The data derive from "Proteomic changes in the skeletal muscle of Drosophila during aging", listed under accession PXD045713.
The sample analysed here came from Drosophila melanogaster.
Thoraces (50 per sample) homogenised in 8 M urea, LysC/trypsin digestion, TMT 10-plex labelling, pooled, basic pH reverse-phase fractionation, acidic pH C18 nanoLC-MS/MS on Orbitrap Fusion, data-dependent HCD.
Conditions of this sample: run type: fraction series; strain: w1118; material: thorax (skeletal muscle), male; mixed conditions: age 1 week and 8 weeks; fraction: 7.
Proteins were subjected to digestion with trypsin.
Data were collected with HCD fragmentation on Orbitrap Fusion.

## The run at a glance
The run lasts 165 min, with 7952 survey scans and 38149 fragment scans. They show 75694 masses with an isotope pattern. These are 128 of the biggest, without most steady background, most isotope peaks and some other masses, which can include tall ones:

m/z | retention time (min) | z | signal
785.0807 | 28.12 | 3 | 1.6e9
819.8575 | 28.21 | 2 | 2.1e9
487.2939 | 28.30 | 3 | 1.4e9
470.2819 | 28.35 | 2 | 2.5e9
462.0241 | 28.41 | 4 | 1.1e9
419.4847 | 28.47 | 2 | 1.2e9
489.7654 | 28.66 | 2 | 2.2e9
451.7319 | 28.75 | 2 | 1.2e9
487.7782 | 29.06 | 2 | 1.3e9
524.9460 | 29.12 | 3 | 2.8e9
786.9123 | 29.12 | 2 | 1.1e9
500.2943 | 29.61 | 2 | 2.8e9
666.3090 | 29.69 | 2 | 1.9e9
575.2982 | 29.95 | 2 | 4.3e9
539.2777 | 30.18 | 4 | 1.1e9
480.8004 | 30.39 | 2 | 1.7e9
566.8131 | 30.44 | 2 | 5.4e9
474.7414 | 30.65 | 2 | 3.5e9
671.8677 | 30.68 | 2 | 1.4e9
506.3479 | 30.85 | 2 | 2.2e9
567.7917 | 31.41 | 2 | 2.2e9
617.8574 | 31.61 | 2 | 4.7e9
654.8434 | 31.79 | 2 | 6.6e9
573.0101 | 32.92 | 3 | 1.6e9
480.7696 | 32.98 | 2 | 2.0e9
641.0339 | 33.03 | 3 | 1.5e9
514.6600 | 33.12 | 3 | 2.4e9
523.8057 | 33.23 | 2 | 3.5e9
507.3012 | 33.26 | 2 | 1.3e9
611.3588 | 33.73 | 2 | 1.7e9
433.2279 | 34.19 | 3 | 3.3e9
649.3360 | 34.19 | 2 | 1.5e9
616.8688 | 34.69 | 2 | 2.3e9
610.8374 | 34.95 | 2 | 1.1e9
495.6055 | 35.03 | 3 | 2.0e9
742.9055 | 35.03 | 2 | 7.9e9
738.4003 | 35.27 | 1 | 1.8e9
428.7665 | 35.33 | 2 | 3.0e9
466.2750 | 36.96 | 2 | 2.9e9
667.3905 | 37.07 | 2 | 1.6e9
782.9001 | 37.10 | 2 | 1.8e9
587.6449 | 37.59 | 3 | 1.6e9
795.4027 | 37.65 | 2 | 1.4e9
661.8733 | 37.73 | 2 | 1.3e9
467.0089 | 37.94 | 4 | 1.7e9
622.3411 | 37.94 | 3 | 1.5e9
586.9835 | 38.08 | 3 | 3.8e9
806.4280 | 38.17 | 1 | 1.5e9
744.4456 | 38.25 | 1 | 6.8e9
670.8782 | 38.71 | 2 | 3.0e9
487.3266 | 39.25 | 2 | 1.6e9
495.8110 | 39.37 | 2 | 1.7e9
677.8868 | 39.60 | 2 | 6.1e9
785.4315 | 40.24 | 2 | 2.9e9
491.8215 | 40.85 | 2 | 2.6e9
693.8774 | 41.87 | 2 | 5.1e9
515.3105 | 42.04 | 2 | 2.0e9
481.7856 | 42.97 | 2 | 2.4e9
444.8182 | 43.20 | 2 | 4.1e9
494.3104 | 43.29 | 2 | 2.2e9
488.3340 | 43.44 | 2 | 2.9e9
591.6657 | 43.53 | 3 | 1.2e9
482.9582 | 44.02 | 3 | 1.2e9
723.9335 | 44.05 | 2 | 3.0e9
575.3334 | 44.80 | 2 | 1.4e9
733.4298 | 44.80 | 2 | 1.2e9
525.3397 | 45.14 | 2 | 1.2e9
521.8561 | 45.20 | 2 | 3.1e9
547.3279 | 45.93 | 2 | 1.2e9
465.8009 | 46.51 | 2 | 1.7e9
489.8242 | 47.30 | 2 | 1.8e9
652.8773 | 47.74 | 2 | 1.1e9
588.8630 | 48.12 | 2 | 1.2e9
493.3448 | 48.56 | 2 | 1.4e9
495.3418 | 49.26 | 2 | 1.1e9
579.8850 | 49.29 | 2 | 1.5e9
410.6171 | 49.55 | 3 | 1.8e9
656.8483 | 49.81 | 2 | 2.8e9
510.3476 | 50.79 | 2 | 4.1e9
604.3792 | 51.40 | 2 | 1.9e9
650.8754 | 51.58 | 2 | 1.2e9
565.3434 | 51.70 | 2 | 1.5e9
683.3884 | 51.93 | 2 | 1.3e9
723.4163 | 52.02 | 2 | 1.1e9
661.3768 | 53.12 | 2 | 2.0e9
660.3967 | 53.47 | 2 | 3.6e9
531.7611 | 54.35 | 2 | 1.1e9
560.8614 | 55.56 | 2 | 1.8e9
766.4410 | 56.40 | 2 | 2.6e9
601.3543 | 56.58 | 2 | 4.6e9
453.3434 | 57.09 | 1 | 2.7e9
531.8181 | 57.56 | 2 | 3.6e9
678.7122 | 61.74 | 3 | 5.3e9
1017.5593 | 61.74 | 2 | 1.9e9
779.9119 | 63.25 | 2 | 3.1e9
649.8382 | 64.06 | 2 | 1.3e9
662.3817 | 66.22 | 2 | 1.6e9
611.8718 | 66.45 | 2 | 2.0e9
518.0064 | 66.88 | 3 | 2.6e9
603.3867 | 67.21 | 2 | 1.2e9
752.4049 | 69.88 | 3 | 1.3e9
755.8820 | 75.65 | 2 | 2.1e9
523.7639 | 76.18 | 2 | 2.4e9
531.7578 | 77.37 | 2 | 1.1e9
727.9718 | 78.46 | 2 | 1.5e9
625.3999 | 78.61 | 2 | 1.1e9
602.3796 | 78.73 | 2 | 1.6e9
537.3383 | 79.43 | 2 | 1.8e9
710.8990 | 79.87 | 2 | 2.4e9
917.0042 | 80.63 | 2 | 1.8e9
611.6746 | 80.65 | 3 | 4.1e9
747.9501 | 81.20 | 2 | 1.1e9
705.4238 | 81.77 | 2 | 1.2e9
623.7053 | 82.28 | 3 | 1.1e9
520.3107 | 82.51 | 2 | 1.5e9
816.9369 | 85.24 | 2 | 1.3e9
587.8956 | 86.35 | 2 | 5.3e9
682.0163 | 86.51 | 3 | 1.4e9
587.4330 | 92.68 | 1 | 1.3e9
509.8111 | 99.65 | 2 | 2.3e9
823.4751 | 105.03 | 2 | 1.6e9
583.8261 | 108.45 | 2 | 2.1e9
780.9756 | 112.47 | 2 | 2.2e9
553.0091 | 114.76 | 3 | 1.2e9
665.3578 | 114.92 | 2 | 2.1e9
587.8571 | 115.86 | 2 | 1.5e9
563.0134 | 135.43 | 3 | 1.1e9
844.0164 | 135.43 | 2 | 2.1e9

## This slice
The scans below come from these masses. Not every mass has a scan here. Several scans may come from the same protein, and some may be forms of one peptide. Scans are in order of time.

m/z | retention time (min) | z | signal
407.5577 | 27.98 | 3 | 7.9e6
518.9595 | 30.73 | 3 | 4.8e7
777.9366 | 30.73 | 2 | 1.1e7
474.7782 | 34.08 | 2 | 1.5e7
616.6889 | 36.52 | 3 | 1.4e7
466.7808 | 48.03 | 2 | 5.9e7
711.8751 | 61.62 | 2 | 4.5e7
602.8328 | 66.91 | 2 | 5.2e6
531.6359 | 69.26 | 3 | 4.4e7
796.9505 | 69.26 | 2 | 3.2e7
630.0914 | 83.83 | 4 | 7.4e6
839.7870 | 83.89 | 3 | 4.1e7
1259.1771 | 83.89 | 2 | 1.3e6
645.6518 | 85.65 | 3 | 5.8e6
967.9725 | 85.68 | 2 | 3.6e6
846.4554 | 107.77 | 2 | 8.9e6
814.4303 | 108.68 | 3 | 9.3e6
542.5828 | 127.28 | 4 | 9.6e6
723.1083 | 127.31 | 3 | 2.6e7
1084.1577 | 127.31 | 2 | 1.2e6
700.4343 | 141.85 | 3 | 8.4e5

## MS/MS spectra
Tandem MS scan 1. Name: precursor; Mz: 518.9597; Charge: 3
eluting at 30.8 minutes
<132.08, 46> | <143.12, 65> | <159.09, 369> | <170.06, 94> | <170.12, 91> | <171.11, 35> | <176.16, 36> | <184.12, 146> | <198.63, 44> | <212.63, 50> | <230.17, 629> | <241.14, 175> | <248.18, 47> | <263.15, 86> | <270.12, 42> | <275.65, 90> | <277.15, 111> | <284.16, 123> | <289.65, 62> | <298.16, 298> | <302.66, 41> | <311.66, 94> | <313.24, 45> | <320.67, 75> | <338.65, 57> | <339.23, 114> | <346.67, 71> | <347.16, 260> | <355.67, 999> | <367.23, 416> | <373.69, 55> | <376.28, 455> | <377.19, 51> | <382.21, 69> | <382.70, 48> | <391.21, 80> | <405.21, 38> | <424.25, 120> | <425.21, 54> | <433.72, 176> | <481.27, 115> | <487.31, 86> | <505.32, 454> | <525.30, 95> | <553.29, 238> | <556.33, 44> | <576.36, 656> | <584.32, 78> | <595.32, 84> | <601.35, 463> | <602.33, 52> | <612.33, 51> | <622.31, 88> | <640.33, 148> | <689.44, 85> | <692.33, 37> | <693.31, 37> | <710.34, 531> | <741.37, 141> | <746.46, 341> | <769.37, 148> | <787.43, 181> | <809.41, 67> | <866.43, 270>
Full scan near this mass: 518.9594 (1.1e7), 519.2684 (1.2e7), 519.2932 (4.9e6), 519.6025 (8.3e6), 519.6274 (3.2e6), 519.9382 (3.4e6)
Possible peptides:
1. [TMT6plex]-HNNDVGLAEK[TMT6plex] [0.99]
Source protein: Elongation factor Ts, mitochondrial (mEFTs, Q9VJC7)
Annotation: b4(2+) 355.67; y3 576.36; intact tag 230.17; b4 710.34; y1 376.28; y2 505.32; b1 367.23; y5 746.46; b3(2+) 298.16; b6 866.43; b4-17(2+) 347.16; b6(2+) 433.72; b2(2+) 241.14; b1(2+) 184.12; b2 481.27; a1 339.23; y2-18 487.31; y4 689.44; b3 595.32; b4-18(2+) 346.67; b5 809.41; int. GL-28 143.12; b3-17(2+) 289.65; b6-17(2+) 425.21; b5(2+) 405.21; b4-18 692.33; b4-17 693.31; int. GL 171.11

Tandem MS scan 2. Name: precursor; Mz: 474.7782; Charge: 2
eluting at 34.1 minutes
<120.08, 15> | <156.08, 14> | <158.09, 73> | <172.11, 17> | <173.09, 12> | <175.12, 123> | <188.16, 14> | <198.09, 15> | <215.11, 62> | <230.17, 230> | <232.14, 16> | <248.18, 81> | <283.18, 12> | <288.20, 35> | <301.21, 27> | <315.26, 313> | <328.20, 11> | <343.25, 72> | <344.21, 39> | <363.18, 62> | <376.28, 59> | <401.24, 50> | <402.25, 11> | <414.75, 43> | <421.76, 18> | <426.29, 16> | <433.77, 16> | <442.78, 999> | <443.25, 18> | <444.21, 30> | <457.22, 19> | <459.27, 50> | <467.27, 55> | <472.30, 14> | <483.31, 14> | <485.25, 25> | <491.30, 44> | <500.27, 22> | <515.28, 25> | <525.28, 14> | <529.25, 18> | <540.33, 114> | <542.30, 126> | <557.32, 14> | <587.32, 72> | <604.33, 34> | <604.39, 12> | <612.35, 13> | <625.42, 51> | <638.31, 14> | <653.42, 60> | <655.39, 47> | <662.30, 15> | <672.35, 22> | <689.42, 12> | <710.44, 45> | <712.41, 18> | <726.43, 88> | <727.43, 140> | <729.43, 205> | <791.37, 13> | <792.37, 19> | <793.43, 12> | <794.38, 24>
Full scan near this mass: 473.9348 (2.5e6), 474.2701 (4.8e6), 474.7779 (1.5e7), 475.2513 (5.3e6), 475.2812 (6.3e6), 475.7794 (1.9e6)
Possible peptides:
1. [TMT6plex]-IM[Oxidation]GGLGR [0.99]
Source protein: Rh50, isoform D (Rh50, A0A6M3Q9I2)
Annotation: parent-64(2+) 442.78; a1 315.26; intact tag 230.17; y6-64 542.30; y1 175.12; b4-64 540.33; y1-17 158.09; b1 343.25; y2-17 215.11; b5-64 653.42; y5 459.27; b6-64 710.44; b4 604.33; b2-64 426.29; y2 232.14; b3-64 483.31; y4 402.25; y3-17 328.20

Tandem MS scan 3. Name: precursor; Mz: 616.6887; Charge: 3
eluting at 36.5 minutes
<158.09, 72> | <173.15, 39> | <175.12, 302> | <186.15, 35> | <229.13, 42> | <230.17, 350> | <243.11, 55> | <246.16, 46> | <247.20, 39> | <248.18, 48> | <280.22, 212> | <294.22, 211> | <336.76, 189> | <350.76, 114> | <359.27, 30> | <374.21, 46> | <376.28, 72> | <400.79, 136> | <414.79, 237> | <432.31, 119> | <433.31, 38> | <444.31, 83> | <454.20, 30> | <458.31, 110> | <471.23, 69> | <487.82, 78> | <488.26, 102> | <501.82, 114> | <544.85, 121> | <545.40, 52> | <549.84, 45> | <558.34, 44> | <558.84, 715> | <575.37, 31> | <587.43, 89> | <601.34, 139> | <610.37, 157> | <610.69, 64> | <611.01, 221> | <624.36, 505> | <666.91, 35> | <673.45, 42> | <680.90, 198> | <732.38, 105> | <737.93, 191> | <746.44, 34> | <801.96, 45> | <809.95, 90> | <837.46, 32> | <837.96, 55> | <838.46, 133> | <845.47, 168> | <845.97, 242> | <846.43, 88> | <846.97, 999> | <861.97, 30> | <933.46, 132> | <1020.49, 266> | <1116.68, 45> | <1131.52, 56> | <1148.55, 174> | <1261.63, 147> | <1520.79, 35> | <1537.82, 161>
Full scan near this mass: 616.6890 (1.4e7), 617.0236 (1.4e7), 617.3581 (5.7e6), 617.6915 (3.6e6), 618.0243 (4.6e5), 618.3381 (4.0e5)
Possible peptides:
1. [TMT6plex]-K[TMT6plex]IQSSNMLNQAR [0.99]
Source protein: V-type proton ATPase subunit E (Vha26, P54611)
Annotation: b6(2+) 558.84; b7(2+) 624.36; intact tag 230.17; y1 175.12; y9 1020.49; b3(2+) 414.79; parent-17(3+) 611.01; b1(2+) 294.22; b8(2+) 680.90; b9(2+) 737.93; y10 1148.55; y11 1261.63; y5 601.34; y8 933.46; b5(2+) 501.82; b2(2+) 350.76; b4(2+) 458.31; y6 732.38; y4 488.26; b1 587.43; y7 846.43; y1-17 158.09; y4-17 471.23; parent-18(3+) 610.69; y10-17 1131.52; int. NQ 243.11; y2 246.16; y3 374.21; b10(2+) 801.96; b6-18(2+) 549.84; b6 1116.68; y2-17 229.13

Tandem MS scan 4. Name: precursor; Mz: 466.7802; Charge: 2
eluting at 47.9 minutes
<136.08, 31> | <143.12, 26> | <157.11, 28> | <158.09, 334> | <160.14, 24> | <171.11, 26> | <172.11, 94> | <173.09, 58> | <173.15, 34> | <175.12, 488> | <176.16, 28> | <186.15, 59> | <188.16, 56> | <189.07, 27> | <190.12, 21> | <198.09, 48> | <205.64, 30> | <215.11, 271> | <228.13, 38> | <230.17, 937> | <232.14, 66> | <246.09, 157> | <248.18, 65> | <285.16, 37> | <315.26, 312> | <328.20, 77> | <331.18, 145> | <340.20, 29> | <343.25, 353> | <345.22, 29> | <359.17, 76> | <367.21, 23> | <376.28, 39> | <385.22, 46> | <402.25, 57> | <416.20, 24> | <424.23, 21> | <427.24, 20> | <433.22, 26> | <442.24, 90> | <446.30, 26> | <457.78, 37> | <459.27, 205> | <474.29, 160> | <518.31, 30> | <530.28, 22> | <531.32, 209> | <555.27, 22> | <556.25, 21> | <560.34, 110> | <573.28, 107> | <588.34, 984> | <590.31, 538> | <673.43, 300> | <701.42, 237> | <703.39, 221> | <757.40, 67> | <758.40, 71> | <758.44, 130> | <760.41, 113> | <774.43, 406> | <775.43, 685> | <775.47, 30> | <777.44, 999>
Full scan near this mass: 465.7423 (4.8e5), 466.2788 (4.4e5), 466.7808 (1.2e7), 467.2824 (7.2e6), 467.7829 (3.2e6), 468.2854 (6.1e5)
Compared with scan 2, this peptide measures about 16.00 Da lighter. Shared peaks include scan 2's b1, y1, y2, y4 and y5. Shifted by that mass: that scan's b4 to 588.34.
Possible peptides:
1. [TMT6plex]-IMGGLGR [0.99]
Source protein: Rh50, isoform D (Rh50, A0A6M3Q9I2)
Annotation: b4 588.34; intact tag 230.17; y6 590.31; y1 175.12; b1 343.25; y1-17 158.09; a1 315.26; a5 673.43; y2-17 215.11; b5 701.42; b3 531.32; y5 459.27; b2 474.29; int. MGG 246.09; b6 758.44; a4 560.34; y6-17 573.28; y5-17 442.24; y3-17 328.20; int. MGGL 359.17; y2 232.14; y4 402.25; y4-17 385.22; int. GGL 228.13; int. GGLG 285.16; parent-18(2+) 457.78; y3 345.22; y1-18 157.11; int. MG 189.07; int. GL 171.11; a2 446.30; int. GL-28 143.12

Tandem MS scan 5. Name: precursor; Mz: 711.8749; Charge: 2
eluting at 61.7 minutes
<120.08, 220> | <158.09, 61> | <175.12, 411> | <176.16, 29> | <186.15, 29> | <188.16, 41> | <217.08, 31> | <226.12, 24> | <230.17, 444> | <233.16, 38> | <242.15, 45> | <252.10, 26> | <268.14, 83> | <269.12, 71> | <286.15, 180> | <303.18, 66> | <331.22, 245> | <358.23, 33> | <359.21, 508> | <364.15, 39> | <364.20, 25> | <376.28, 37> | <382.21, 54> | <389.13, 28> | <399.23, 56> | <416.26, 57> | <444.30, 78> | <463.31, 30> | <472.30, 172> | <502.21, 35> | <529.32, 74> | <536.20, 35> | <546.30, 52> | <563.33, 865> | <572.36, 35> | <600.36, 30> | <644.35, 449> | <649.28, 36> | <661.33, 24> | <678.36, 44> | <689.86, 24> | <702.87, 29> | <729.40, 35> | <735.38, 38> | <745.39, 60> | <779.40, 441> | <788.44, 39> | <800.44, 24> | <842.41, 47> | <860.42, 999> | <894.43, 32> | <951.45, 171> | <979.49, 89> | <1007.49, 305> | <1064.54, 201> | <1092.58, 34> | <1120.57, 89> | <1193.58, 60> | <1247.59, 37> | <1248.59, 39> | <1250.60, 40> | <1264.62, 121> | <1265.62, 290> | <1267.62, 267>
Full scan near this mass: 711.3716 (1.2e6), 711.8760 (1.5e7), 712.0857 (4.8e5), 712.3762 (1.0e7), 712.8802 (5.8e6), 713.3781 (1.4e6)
Possible peptides:
1. [TMT6plex]-EIGDTDFLQR [0.99]
Source protein: Sepiapterin reductase (CG12117, B4F5L3)
Annotation: b6 860.42; y4 563.33; b1 359.21; b4 644.35; intact tag 230.17; y6 779.40; y1 175.12; b7 1007.49; a1 331.22; imm F 120.08; y9 1064.54; y2-17 286.15; b2 472.30; y8 951.45; b8 1120.57; a7 979.49; a2 444.30; b3 529.32; y2 303.18; y1-17 158.09; b5 745.39; y3 416.26; y3-17 399.23; y4-17 546.30; b6-18 842.41; int. LQ 242.15; y5 678.36; int. TDF 364.15; a8 1092.58; y7 894.43; int. DT 217.08; parent-18(2+) 702.87; int. GDTD 389.13; y5-17 661.33

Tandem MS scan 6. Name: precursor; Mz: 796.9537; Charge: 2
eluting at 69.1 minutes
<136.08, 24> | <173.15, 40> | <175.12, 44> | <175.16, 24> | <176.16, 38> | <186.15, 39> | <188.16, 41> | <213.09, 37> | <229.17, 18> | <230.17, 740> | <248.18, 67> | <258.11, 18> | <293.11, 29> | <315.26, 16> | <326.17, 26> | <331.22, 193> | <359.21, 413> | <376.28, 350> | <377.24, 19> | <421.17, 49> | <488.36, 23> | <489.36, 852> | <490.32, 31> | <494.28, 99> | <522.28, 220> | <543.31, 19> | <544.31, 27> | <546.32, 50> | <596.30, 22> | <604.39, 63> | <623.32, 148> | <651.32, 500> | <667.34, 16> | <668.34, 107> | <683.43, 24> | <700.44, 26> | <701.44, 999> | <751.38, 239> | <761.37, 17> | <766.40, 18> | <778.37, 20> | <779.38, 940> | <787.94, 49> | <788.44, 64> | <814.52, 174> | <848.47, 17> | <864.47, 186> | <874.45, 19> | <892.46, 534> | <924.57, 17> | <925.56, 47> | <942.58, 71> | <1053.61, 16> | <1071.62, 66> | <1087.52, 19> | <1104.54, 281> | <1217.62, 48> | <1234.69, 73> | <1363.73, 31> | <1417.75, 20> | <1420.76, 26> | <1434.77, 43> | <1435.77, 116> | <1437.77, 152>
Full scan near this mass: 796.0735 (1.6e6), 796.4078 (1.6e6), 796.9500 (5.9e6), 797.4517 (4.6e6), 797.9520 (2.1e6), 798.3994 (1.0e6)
Possible peptides:
1. [TMT6plex]-EYEQLPDLK[TMT6plex] [0.99]
Source protein: IP12282p (CG13657, Q9VBT4)
Annotation: y4 701.44; b4 779.38; y2 489.36; intact tag 230.17; b5 892.46; b3 651.32; b1 359.21; y1 376.28; b7 1104.54; a4 751.38; b2 522.28; a1 331.22; a5 864.47; y5 814.52; a3 623.32; a2 494.28; y8 1234.69; y6 942.58; y7 1071.62; parent-17(2+) 788.44; y3 604.39; int. YEQ 421.17; parent-18(2+) 787.94; b8 1217.62; y6-17 925.56; int. PD 213.09; int. YE 293.11; int. LPD 326.17; y4-18 683.43; imm Y 136.08; b5-18 874.45; b7-17 1087.52; int. EQ 258.11; y6-18 924.57; b4-18 761.37; y7-18 1053.61

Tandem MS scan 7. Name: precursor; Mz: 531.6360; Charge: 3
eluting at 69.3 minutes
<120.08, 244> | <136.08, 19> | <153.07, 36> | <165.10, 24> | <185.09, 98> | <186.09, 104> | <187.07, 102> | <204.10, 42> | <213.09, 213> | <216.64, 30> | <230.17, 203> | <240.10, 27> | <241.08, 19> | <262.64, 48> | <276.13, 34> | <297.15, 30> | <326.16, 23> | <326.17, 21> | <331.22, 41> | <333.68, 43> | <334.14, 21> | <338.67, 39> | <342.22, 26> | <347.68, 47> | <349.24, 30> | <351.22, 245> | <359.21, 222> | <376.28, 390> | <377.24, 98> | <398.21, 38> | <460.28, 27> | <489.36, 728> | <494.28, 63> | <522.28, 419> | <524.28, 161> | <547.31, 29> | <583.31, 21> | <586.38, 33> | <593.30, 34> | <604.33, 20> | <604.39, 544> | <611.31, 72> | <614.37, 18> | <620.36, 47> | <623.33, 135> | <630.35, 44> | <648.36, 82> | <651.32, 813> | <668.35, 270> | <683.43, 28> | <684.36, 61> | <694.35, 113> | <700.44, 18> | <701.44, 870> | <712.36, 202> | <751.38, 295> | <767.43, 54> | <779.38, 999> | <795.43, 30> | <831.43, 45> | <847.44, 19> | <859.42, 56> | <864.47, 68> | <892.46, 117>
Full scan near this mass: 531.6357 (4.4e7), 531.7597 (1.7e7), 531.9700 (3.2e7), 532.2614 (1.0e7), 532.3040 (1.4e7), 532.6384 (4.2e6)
Same neutral mass as scan 6, in a different charge state and at about the same time. Shared peaks include that scan's b2, b3, b4, b5, y1, y2, y3 and y4.
Possible peptides:
1. [TMT6plex]-EYEQLPDLK[TMT6plex] [0.99]
Source protein: IP12282p (CG13657, Q9VBT4)
Annotation: b4 779.38; y4 701.44; b3 651.32; y2 489.36; y3 604.39; b2 522.28; y1 376.28; a4 751.38; y4(2+) 351.22; b1 359.21; int. PD 213.09; intact tag 230.17; a3 623.33; b5 892.46; int. PD-28 185.09; a5 864.47; a2 494.28; a1 331.22; y3-18 586.38; y4-18 683.43; y4-18(2+) 342.22; int. LPD 326.17; imm Y 136.08

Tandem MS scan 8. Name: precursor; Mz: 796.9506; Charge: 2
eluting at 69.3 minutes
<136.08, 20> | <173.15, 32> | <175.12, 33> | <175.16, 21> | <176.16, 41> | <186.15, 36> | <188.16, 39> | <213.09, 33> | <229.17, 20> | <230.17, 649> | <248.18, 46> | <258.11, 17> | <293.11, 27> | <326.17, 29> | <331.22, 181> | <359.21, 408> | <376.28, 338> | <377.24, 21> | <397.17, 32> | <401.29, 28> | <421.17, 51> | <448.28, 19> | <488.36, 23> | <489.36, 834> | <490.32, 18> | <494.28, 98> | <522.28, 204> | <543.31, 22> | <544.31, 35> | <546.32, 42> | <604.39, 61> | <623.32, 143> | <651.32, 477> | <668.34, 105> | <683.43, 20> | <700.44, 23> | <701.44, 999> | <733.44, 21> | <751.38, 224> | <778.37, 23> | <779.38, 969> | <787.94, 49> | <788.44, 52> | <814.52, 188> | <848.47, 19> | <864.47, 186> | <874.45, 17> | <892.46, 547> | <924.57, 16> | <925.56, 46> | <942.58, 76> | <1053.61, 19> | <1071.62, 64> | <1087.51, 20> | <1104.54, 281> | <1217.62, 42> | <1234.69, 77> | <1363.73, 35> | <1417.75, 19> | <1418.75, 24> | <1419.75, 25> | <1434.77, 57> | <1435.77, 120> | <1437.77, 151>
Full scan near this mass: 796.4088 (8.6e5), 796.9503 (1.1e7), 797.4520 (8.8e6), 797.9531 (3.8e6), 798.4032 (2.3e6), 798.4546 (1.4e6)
Same neutral mass as scan 7, in a different charge state and at about the same time. The peaks in common include that scan's b2, b3, b4, b5, y1, y2, y3 and y4.
Possible peptides:
1. [TMT6plex]-EYEQLPDLK[TMT6plex] [0.99]
Source protein: IP12282p (CG13657, Q9VBT4)
Annotation: y4 701.44; b4 779.38; y2 489.36; intact tag 230.17; b5 892.46; b3 651.32; b1 359.21; y1 376.28; b7 1104.54; a4 751.38; b2 522.28; y5 814.52; a5 864.47; a1 331.22; a3 623.32; a2 494.28; y8 1234.69; y6 942.58; y7 1071.62; y3 604.39; parent-17(2+) 788.44; int. YEQ 421.17; parent-18(2+) 787.94; y6-17 925.56; b8 1217.62; int. PD 213.09; int. LPD 326.17; int. YE 293.11; imm Y 136.08; b7-17 1087.51; y4-18 683.43; y7-18 1053.61; int. EQ 258.11; b5-18 874.45; y6-18 924.57

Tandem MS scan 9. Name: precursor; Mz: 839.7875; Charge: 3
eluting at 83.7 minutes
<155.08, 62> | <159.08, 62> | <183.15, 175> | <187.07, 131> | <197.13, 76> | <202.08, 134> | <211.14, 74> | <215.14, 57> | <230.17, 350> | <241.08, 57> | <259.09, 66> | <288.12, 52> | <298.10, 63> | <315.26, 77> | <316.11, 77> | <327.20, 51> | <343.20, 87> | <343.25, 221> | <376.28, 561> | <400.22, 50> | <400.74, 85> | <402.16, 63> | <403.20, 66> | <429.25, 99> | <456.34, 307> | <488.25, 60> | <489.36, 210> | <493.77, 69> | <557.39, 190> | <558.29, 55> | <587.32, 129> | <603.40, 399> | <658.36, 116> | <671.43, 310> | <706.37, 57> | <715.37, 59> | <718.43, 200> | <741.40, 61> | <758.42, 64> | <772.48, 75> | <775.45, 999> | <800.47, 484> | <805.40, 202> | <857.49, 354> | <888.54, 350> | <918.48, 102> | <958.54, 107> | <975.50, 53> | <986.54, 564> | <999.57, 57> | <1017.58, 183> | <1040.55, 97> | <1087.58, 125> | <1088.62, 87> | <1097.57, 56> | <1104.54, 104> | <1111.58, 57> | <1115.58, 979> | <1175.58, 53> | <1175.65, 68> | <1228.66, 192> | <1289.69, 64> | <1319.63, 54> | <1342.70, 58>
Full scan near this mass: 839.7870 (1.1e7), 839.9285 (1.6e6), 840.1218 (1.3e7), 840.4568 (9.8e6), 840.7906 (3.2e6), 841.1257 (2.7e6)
Possible peptides:
1. [TMT6plex]-IITNEGEEINSAEIGDNLK[TMT6plex] [0.99]
Source protein: Dumpy, isoform Q (dpy, M9PB30)
Annotation: y5 775.45; b8 1115.58; b7 986.54; y1 376.28; b5 800.47; y3 603.40; b6 857.49; y6 888.54; intact tag 230.17; b4 671.43; b2 456.34; b1 343.25; y2 489.36; y4 718.43; b9 1228.66; b3 557.39; y7 1017.58; int. NS 202.08; int. EG 187.07; a8 1087.58; a7 958.54; y8 1088.62; int. EGE 316.11; a1 315.26; int. IT-18 197.13; a5 772.48; y9 1175.65; int. EE 259.09; y10 1289.69; y5-17 758.42; int. EGE-18 298.10; int. TNEG 402.16; int. SA 159.08; b10 1342.70; int. EE-18 241.08; y7-18 999.57; int. IT 215.14; b8-18 1097.57; int. SAE 288.12

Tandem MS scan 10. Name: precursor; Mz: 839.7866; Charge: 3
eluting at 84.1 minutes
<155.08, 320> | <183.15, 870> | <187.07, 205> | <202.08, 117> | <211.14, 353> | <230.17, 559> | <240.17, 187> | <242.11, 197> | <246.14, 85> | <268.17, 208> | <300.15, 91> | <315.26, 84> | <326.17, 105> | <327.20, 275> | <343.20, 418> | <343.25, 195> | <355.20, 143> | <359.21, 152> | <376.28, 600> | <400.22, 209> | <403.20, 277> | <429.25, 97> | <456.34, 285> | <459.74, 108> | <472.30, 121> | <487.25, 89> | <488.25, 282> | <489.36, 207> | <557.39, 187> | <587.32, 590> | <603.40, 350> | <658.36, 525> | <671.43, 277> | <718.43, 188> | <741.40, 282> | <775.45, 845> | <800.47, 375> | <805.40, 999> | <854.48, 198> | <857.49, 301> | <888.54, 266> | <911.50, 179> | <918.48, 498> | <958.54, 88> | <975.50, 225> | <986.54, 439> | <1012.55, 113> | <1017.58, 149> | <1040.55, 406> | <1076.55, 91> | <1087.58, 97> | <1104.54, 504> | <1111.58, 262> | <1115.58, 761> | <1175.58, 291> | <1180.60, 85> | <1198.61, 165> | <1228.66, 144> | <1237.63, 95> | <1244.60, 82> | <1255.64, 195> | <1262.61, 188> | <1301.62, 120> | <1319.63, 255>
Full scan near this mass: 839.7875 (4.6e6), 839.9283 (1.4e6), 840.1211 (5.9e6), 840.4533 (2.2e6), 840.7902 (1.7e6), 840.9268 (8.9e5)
Same precursor as scan 9 and at about the same time. Recurring here: scan 9's b9, y1, y2, y3, y4, y5, y6 and y7.
Possible peptides:
1. [TMT6plex]-IITNEGEEINSAEIGDNLK[TMT6plex] [0.99]
Source protein: Dumpy, isoform Q (dpy, M9PB30)
Annotation: y5 775.45; b8 1115.58; y1 376.28; intact tag 230.17; b7 986.54; b5 800.47; y3 603.40; b6 857.49; b2 456.34; b4 671.43; y6 888.54; y2 489.36; b1 343.25; y4 718.43; b3 557.39; y7 1017.58; b9 1228.66; a8 1087.58; int. EIG 300.15; a7 958.54; a1 315.26

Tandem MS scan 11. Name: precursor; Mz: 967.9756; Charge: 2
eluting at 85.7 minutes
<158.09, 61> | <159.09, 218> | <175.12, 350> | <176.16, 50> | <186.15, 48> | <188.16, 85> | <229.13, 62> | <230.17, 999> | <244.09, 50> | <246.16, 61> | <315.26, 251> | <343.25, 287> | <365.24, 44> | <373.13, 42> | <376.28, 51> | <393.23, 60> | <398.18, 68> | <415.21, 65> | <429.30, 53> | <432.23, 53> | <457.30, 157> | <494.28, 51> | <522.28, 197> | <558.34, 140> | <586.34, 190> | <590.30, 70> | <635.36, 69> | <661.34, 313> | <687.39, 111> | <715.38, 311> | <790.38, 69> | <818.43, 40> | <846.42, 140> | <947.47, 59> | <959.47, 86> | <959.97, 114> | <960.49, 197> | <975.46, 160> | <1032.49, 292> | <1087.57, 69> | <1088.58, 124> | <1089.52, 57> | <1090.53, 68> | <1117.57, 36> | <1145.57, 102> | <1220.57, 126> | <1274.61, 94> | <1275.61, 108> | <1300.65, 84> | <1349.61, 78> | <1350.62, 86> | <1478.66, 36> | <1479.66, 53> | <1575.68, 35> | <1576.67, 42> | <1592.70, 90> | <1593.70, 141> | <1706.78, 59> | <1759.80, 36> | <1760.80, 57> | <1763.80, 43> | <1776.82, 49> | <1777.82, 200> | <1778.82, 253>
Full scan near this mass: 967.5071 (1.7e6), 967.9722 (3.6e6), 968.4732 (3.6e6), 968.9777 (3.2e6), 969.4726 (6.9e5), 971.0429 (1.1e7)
Possible peptides:
1. [TMT6plex]-LNEEMEGLEAGTWAR [0.99]
Source protein: Gram-negative bacteria-binding protein 3 (GNBP3, Q9NHA8)
Annotation: intact tag 230.17; y1 175.12; y6 661.34; b4 715.38; b7 1032.49; b1 343.25; a1 315.26; imm W 159.09; y9 960.49; b3 586.34; b6 975.46; b2 457.30; y14 M+1 1593.70; a3 558.34; b5 846.42; y11 1220.57; parent-17(2+) M+1 959.97; a4 687.39; b9 M+1 1275.61; b8 1145.57; b9 1274.61; y14 1592.70; parent-17(2+) 959.47; y12 M+1 1350.62; y12 1349.61; y5 590.30; y7 790.38; y3-17 415.21; y2-17 229.13; y2 246.16; y1-17 158.09; a6 947.47; y13 M+1 1479.66; a2 429.30; y3 432.23; int. NE 244.09; int. NEE 373.13; y14-17 M+1 1576.67; a5 818.43; a8 1117.57; y13 1478.66; y14-17 1575.68

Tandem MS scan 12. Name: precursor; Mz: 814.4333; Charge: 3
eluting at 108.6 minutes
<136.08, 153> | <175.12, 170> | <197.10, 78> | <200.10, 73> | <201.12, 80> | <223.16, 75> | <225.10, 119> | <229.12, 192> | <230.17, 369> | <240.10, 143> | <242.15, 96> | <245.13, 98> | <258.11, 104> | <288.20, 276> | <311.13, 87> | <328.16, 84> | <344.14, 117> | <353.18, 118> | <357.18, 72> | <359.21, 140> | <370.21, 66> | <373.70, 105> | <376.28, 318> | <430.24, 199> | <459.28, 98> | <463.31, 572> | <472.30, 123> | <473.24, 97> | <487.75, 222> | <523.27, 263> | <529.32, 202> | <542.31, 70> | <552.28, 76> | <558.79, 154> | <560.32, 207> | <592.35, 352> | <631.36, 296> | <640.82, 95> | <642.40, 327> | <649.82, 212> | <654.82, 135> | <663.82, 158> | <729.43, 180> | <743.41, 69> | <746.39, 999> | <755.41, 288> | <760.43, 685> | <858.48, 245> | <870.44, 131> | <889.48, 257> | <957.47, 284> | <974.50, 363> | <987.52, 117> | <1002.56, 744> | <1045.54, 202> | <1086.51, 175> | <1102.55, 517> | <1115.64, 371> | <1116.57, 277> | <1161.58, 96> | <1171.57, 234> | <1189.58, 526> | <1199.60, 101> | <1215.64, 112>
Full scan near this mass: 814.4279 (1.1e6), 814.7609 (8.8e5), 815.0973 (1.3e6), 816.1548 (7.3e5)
Possible peptides:
1. [TMT6plex]-ELGLSEEDSHIIEPFVELR [0.99]
Source protein: Neuropathy target esterase sws (sws, Q9U969)
Annotation: y8 1002.56; y6 760.43; b9 1189.58; b8 1102.55; y9 1115.64; intact tag 230.17; b4 642.40; y2 288.20; y7 889.48; b6 858.48; b9-18 1171.57; b3 529.32; b5 729.43; y1 175.12; b10(2+) 663.82; b1 359.21; b10-18(2+) 654.82; b2 472.30; b7 987.52; int. EPFV 473.24; a9 1161.58; y6-17 743.41

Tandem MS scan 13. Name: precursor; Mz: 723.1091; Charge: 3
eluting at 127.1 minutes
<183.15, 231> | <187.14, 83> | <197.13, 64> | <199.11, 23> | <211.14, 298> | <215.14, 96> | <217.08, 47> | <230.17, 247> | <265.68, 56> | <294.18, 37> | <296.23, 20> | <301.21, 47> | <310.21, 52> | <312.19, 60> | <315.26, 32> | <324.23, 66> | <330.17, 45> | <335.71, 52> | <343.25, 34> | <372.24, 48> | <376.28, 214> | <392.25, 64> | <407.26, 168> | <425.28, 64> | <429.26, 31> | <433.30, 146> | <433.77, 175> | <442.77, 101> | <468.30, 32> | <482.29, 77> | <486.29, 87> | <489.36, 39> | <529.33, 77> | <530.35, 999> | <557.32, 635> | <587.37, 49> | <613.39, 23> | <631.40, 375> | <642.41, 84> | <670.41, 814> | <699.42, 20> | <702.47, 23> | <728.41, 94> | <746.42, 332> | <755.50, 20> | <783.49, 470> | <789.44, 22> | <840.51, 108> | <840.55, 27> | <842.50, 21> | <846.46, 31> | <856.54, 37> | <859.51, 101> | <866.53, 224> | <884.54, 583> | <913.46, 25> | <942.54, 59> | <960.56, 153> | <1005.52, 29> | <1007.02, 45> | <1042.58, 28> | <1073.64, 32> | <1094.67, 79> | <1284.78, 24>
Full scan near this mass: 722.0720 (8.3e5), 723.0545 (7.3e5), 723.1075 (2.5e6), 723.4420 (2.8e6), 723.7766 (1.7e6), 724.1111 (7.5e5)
Possible peptides:
1. [TMT6plex]-AAGGAILTPLITLDTPGK[TMT6plex] [0.99]
Source protein: LD36566p (CG1532, Q7K0S8)
Annotation: y3 530.35; b6 670.41; b5 557.32; b8 884.54; b7 783.49; y4 631.40; y5 746.42; int. PL 211.14; intact tag 230.17; int. PL-28 183.15; b8-18 866.53; y1 376.28; y7 960.56; y2 433.30; y6 859.51; int. LT 215.14; y5-18 728.41; b4 486.29; a6 642.41; int. LT-28 187.14; b10 1094.67; a5 529.33; int. PLI 324.23; int. LT-18 197.13; int. ILTP 425.28; int. LTP 312.19; y7-18 942.54; y3(2+) 265.68; b2 372.24; int. DT 217.08; b1 301.21; int. TLD 330.17; int. LTP-18 294.18; a8 856.54; y8 1073.64; b3 429.26; int. TP 199.11; y4-18 613.39; a7 755.50

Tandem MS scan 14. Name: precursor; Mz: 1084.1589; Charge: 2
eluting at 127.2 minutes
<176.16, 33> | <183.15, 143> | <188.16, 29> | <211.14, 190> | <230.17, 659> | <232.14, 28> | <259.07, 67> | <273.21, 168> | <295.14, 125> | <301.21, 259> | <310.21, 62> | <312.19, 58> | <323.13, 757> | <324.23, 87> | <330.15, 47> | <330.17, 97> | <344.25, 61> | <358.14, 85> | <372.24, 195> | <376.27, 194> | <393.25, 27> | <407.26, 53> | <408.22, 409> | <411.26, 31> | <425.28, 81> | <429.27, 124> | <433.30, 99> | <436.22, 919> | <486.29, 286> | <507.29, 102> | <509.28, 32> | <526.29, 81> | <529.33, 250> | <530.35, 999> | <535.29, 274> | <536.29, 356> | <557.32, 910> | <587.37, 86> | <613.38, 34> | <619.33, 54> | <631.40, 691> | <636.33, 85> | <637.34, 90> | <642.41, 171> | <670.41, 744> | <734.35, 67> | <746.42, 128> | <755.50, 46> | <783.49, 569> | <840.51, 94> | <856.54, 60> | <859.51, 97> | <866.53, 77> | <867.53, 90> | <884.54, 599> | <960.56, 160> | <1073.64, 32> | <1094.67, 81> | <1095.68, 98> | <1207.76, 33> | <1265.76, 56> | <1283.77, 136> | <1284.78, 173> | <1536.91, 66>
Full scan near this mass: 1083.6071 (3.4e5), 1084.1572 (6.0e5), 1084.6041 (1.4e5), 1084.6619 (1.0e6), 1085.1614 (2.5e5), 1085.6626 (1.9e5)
The same neutral mass as scan 13, in a different charge state and at about the same time. The peaks in common include that scan's y1, y2, y3, y4, y5, y6, y7 and y8.
Possible peptides:
1. [TMT6plex]-AAGGAILTPLITLDTPGK[TMT6plex] [0.99]
Source protein: LD36566p (CG1532, Q7K0S8)
Annotation: y3 530.35; b5 557.32; b6 670.41; y4 631.40; intact tag 230.17; b8 884.54; b7 783.49; b4 486.29; b1 301.21; a5 529.33; b2 372.24; y1 376.27; int. PL 211.14; y10 M+1 1284.78; a6 642.41; a1 273.21; y7 960.56; int. PL-28 183.15; y10 1283.77; y5 746.42; b3 429.27; y2 433.30; b10 M+1 1095.68; y6 859.51; int. TLD 330.17; int. PLI 324.23; int. ILTP 425.28; b10 1094.67; b8-18 866.53; b14 1536.91; a2 344.25; a8 856.54; int. LTP 312.19; y10-18 1265.76; a7 755.50; y4-18 613.38; b11 1207.76; y8 1073.64; b3-18 411.26

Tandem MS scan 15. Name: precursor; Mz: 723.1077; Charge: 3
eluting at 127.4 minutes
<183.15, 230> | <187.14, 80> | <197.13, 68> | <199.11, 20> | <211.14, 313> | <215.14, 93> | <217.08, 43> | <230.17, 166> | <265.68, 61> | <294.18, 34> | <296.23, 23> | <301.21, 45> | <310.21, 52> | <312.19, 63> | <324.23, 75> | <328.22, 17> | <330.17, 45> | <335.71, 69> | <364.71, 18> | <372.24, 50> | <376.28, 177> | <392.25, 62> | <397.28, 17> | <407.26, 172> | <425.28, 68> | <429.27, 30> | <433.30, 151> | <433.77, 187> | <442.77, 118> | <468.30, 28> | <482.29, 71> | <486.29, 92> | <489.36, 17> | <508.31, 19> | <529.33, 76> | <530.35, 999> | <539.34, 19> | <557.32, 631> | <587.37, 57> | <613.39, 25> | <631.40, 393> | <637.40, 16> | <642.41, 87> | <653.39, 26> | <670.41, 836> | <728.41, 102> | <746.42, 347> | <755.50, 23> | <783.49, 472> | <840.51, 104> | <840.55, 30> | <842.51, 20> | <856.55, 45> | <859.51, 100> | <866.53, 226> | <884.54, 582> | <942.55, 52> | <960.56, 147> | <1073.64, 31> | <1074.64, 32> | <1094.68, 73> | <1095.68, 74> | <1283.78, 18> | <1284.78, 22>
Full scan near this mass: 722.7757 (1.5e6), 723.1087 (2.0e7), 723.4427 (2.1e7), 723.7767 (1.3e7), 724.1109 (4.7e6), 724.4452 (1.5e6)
The same neutral mass as scan 14, in a different charge state and at about the same time. Shared peaks include that scan's y2, y3, y4, y5, y6, y7, y8 and y10.
Possible peptides:
1. [TMT6plex]-AAGGAILTPLITLDTPGK[TMT6plex] [0.99]
Source protein: LD36566p (CG1532, Q7K0S8)
Annotation: y3 530.35; b6 670.41; b5 557.32; b8 884.54; b7 783.49; y4 631.40; y5 746.42; int. PL 211.14; int. PL-28 183.15; b8-18 866.53; y1 376.28; intact tag 230.17; y2 433.30; y7 960.56; y5-18 728.41; y6 859.51; int. LT 215.14; b4 486.29; a6 642.41; int. LT-28 187.14; a5 529.33; int. PLI 324.23; b10 M+1 1095.68; b10 1094.68; int. ILTP 425.28; int. LT-18 197.13; int. LTP 312.19; y3(2+) 265.68; y7-18 942.55; int. ILT-18 310.21; b2 372.24; b1 301.21; int. TLD 330.17; a8 856.55; int. DT 217.08; int. LTP-18 294.18; y8 M+1 1074.64; y8 1073.64; b3 429.27; int. PLITLD 653.39; y4-18 613.39; a7 755.50; y10 M+1 1284.78; int. TP 199.11; y5-18(2+) 364.71; y10 1283.78; int. ILT 328.22

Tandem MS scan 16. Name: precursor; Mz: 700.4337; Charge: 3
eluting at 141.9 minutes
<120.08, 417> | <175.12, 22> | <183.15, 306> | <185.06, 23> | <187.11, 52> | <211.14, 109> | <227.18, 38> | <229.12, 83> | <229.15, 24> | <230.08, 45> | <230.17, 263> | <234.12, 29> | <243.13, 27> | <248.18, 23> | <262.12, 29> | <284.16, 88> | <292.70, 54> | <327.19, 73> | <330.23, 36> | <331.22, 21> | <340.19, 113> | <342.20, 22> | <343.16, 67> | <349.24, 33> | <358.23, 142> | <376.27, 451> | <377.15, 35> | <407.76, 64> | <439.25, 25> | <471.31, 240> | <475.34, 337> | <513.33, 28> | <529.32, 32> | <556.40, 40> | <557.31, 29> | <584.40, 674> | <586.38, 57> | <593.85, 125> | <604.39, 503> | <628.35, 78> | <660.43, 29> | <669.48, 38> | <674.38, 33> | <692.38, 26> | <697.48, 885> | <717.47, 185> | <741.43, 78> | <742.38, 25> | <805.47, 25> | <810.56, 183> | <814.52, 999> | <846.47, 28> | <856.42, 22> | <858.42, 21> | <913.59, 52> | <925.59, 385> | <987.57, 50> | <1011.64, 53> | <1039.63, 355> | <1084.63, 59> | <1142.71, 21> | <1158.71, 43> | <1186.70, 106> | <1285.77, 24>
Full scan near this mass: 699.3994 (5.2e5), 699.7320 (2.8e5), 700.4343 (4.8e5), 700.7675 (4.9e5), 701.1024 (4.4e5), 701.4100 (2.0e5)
Possible peptides:
1. [TMT6plex]-QLLIIDNFVPIEVK[TMT6plex] [0.99]
Source protein: Kinesin-like protein Klp68D (Klp68D, P46867)
Annotation: y5 814.52; b4 697.48; b3 584.40; y3 604.39; y1 376.27; imm F 120.08; b6 925.59; b7 1039.63; y2 475.34; int. PI-28 183.15; intact tag 230.17; b2 471.31; y4 717.47; b5 810.56; b1 358.23; int. PIE 340.19; int. PI 211.14; b8 1186.70; int. ID 229.12; int. IDN 343.16; y5(2+) 407.76; y3-18 586.38; a7 1011.64; y6 913.59; int. DN 230.08; a8 1158.71; a3 556.40; a4 669.48; int. LL 227.18; a1 330.23; int. DNF 377.15; int. NF 262.12; int. NF-28 234.12; int. IE 243.13; int. VPIE 439.25; b9 1285.77; int. IID 342.20

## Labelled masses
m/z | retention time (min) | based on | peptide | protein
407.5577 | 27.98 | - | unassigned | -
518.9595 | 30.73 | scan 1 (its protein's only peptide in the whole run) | [TMT6plex]-HNNDVGLAEK[TMT6plex] | mEFTs (rests on one peptide)
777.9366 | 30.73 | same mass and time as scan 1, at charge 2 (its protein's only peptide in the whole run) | [TMT6plex]-HNNDVGLAEK[TMT6plex] | mEFTs (rests on one peptide)
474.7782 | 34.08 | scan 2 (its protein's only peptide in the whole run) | [TMT6plex]-IM[Oxidation]GGLGR | Rh50 (rests on one peptide)
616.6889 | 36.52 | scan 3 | [TMT6plex]-K[TMT6plex]IQSSNMLNQAR | Vha26
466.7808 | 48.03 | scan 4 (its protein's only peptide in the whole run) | [TMT6plex]-IMGGLGR | Rh50 (rests on one peptide)
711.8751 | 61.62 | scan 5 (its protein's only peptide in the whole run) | [TMT6plex]-EIGDTDFLQR | Sepiapterin reductase (B4F5L3) (rests on one peptide)
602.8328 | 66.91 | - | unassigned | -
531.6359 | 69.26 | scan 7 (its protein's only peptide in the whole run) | [TMT6plex]-EYEQLPDLK[TMT6plex] | IP12282p (Q9VBT4) (rests on one peptide)
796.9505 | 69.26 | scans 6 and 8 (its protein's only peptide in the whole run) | [TMT6plex]-EYEQLPDLK[TMT6plex] | IP12282p (Q9VBT4) (rests on one peptide)
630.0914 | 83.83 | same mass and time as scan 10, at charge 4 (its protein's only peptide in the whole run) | [TMT6plex]-IITNEGEEINSAEIGDNLK[TMT6plex] | dpy (rests on one peptide)
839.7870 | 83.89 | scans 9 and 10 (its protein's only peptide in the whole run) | [TMT6plex]-IITNEGEEINSAEIGDNLK[TMT6plex] | dpy (rests on one peptide)
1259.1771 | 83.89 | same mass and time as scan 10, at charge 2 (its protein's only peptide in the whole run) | [TMT6plex]-IITNEGEEINSAEIGDNLK[TMT6plex] | dpy (rests on one peptide)
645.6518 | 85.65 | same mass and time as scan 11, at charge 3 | [TMT6plex]-LNEEMEGLEAGTWAR | GNBP3
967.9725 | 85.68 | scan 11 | [TMT6plex]-LNEEMEGLEAGTWAR | GNBP3
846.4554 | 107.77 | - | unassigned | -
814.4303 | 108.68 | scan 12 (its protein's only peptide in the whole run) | [TMT6plex]-ELGLSEEDSHIIEPFVELR | sws (rests on one peptide)
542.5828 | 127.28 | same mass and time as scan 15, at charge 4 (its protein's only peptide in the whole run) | [TMT6plex]-AAGGAILTPLITLDTPGK[TMT6plex] | LD36566p (Q7K0S8) (rests on one peptide)
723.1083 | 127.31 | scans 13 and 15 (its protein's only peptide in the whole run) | [TMT6plex]-AAGGAILTPLITLDTPGK[TMT6plex] | LD36566p (Q7K0S8) (rests on one peptide)
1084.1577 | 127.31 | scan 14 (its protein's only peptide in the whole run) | [TMT6plex]-AAGGAILTPLITLDTPGK[TMT6plex] | LD36566p (Q7K0S8) (rests on one peptide)
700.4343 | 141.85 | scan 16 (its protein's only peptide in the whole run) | [TMT6plex]-QLLIIDNFVPIEVK[TMT6plex] | Klp68D (rests on one peptide)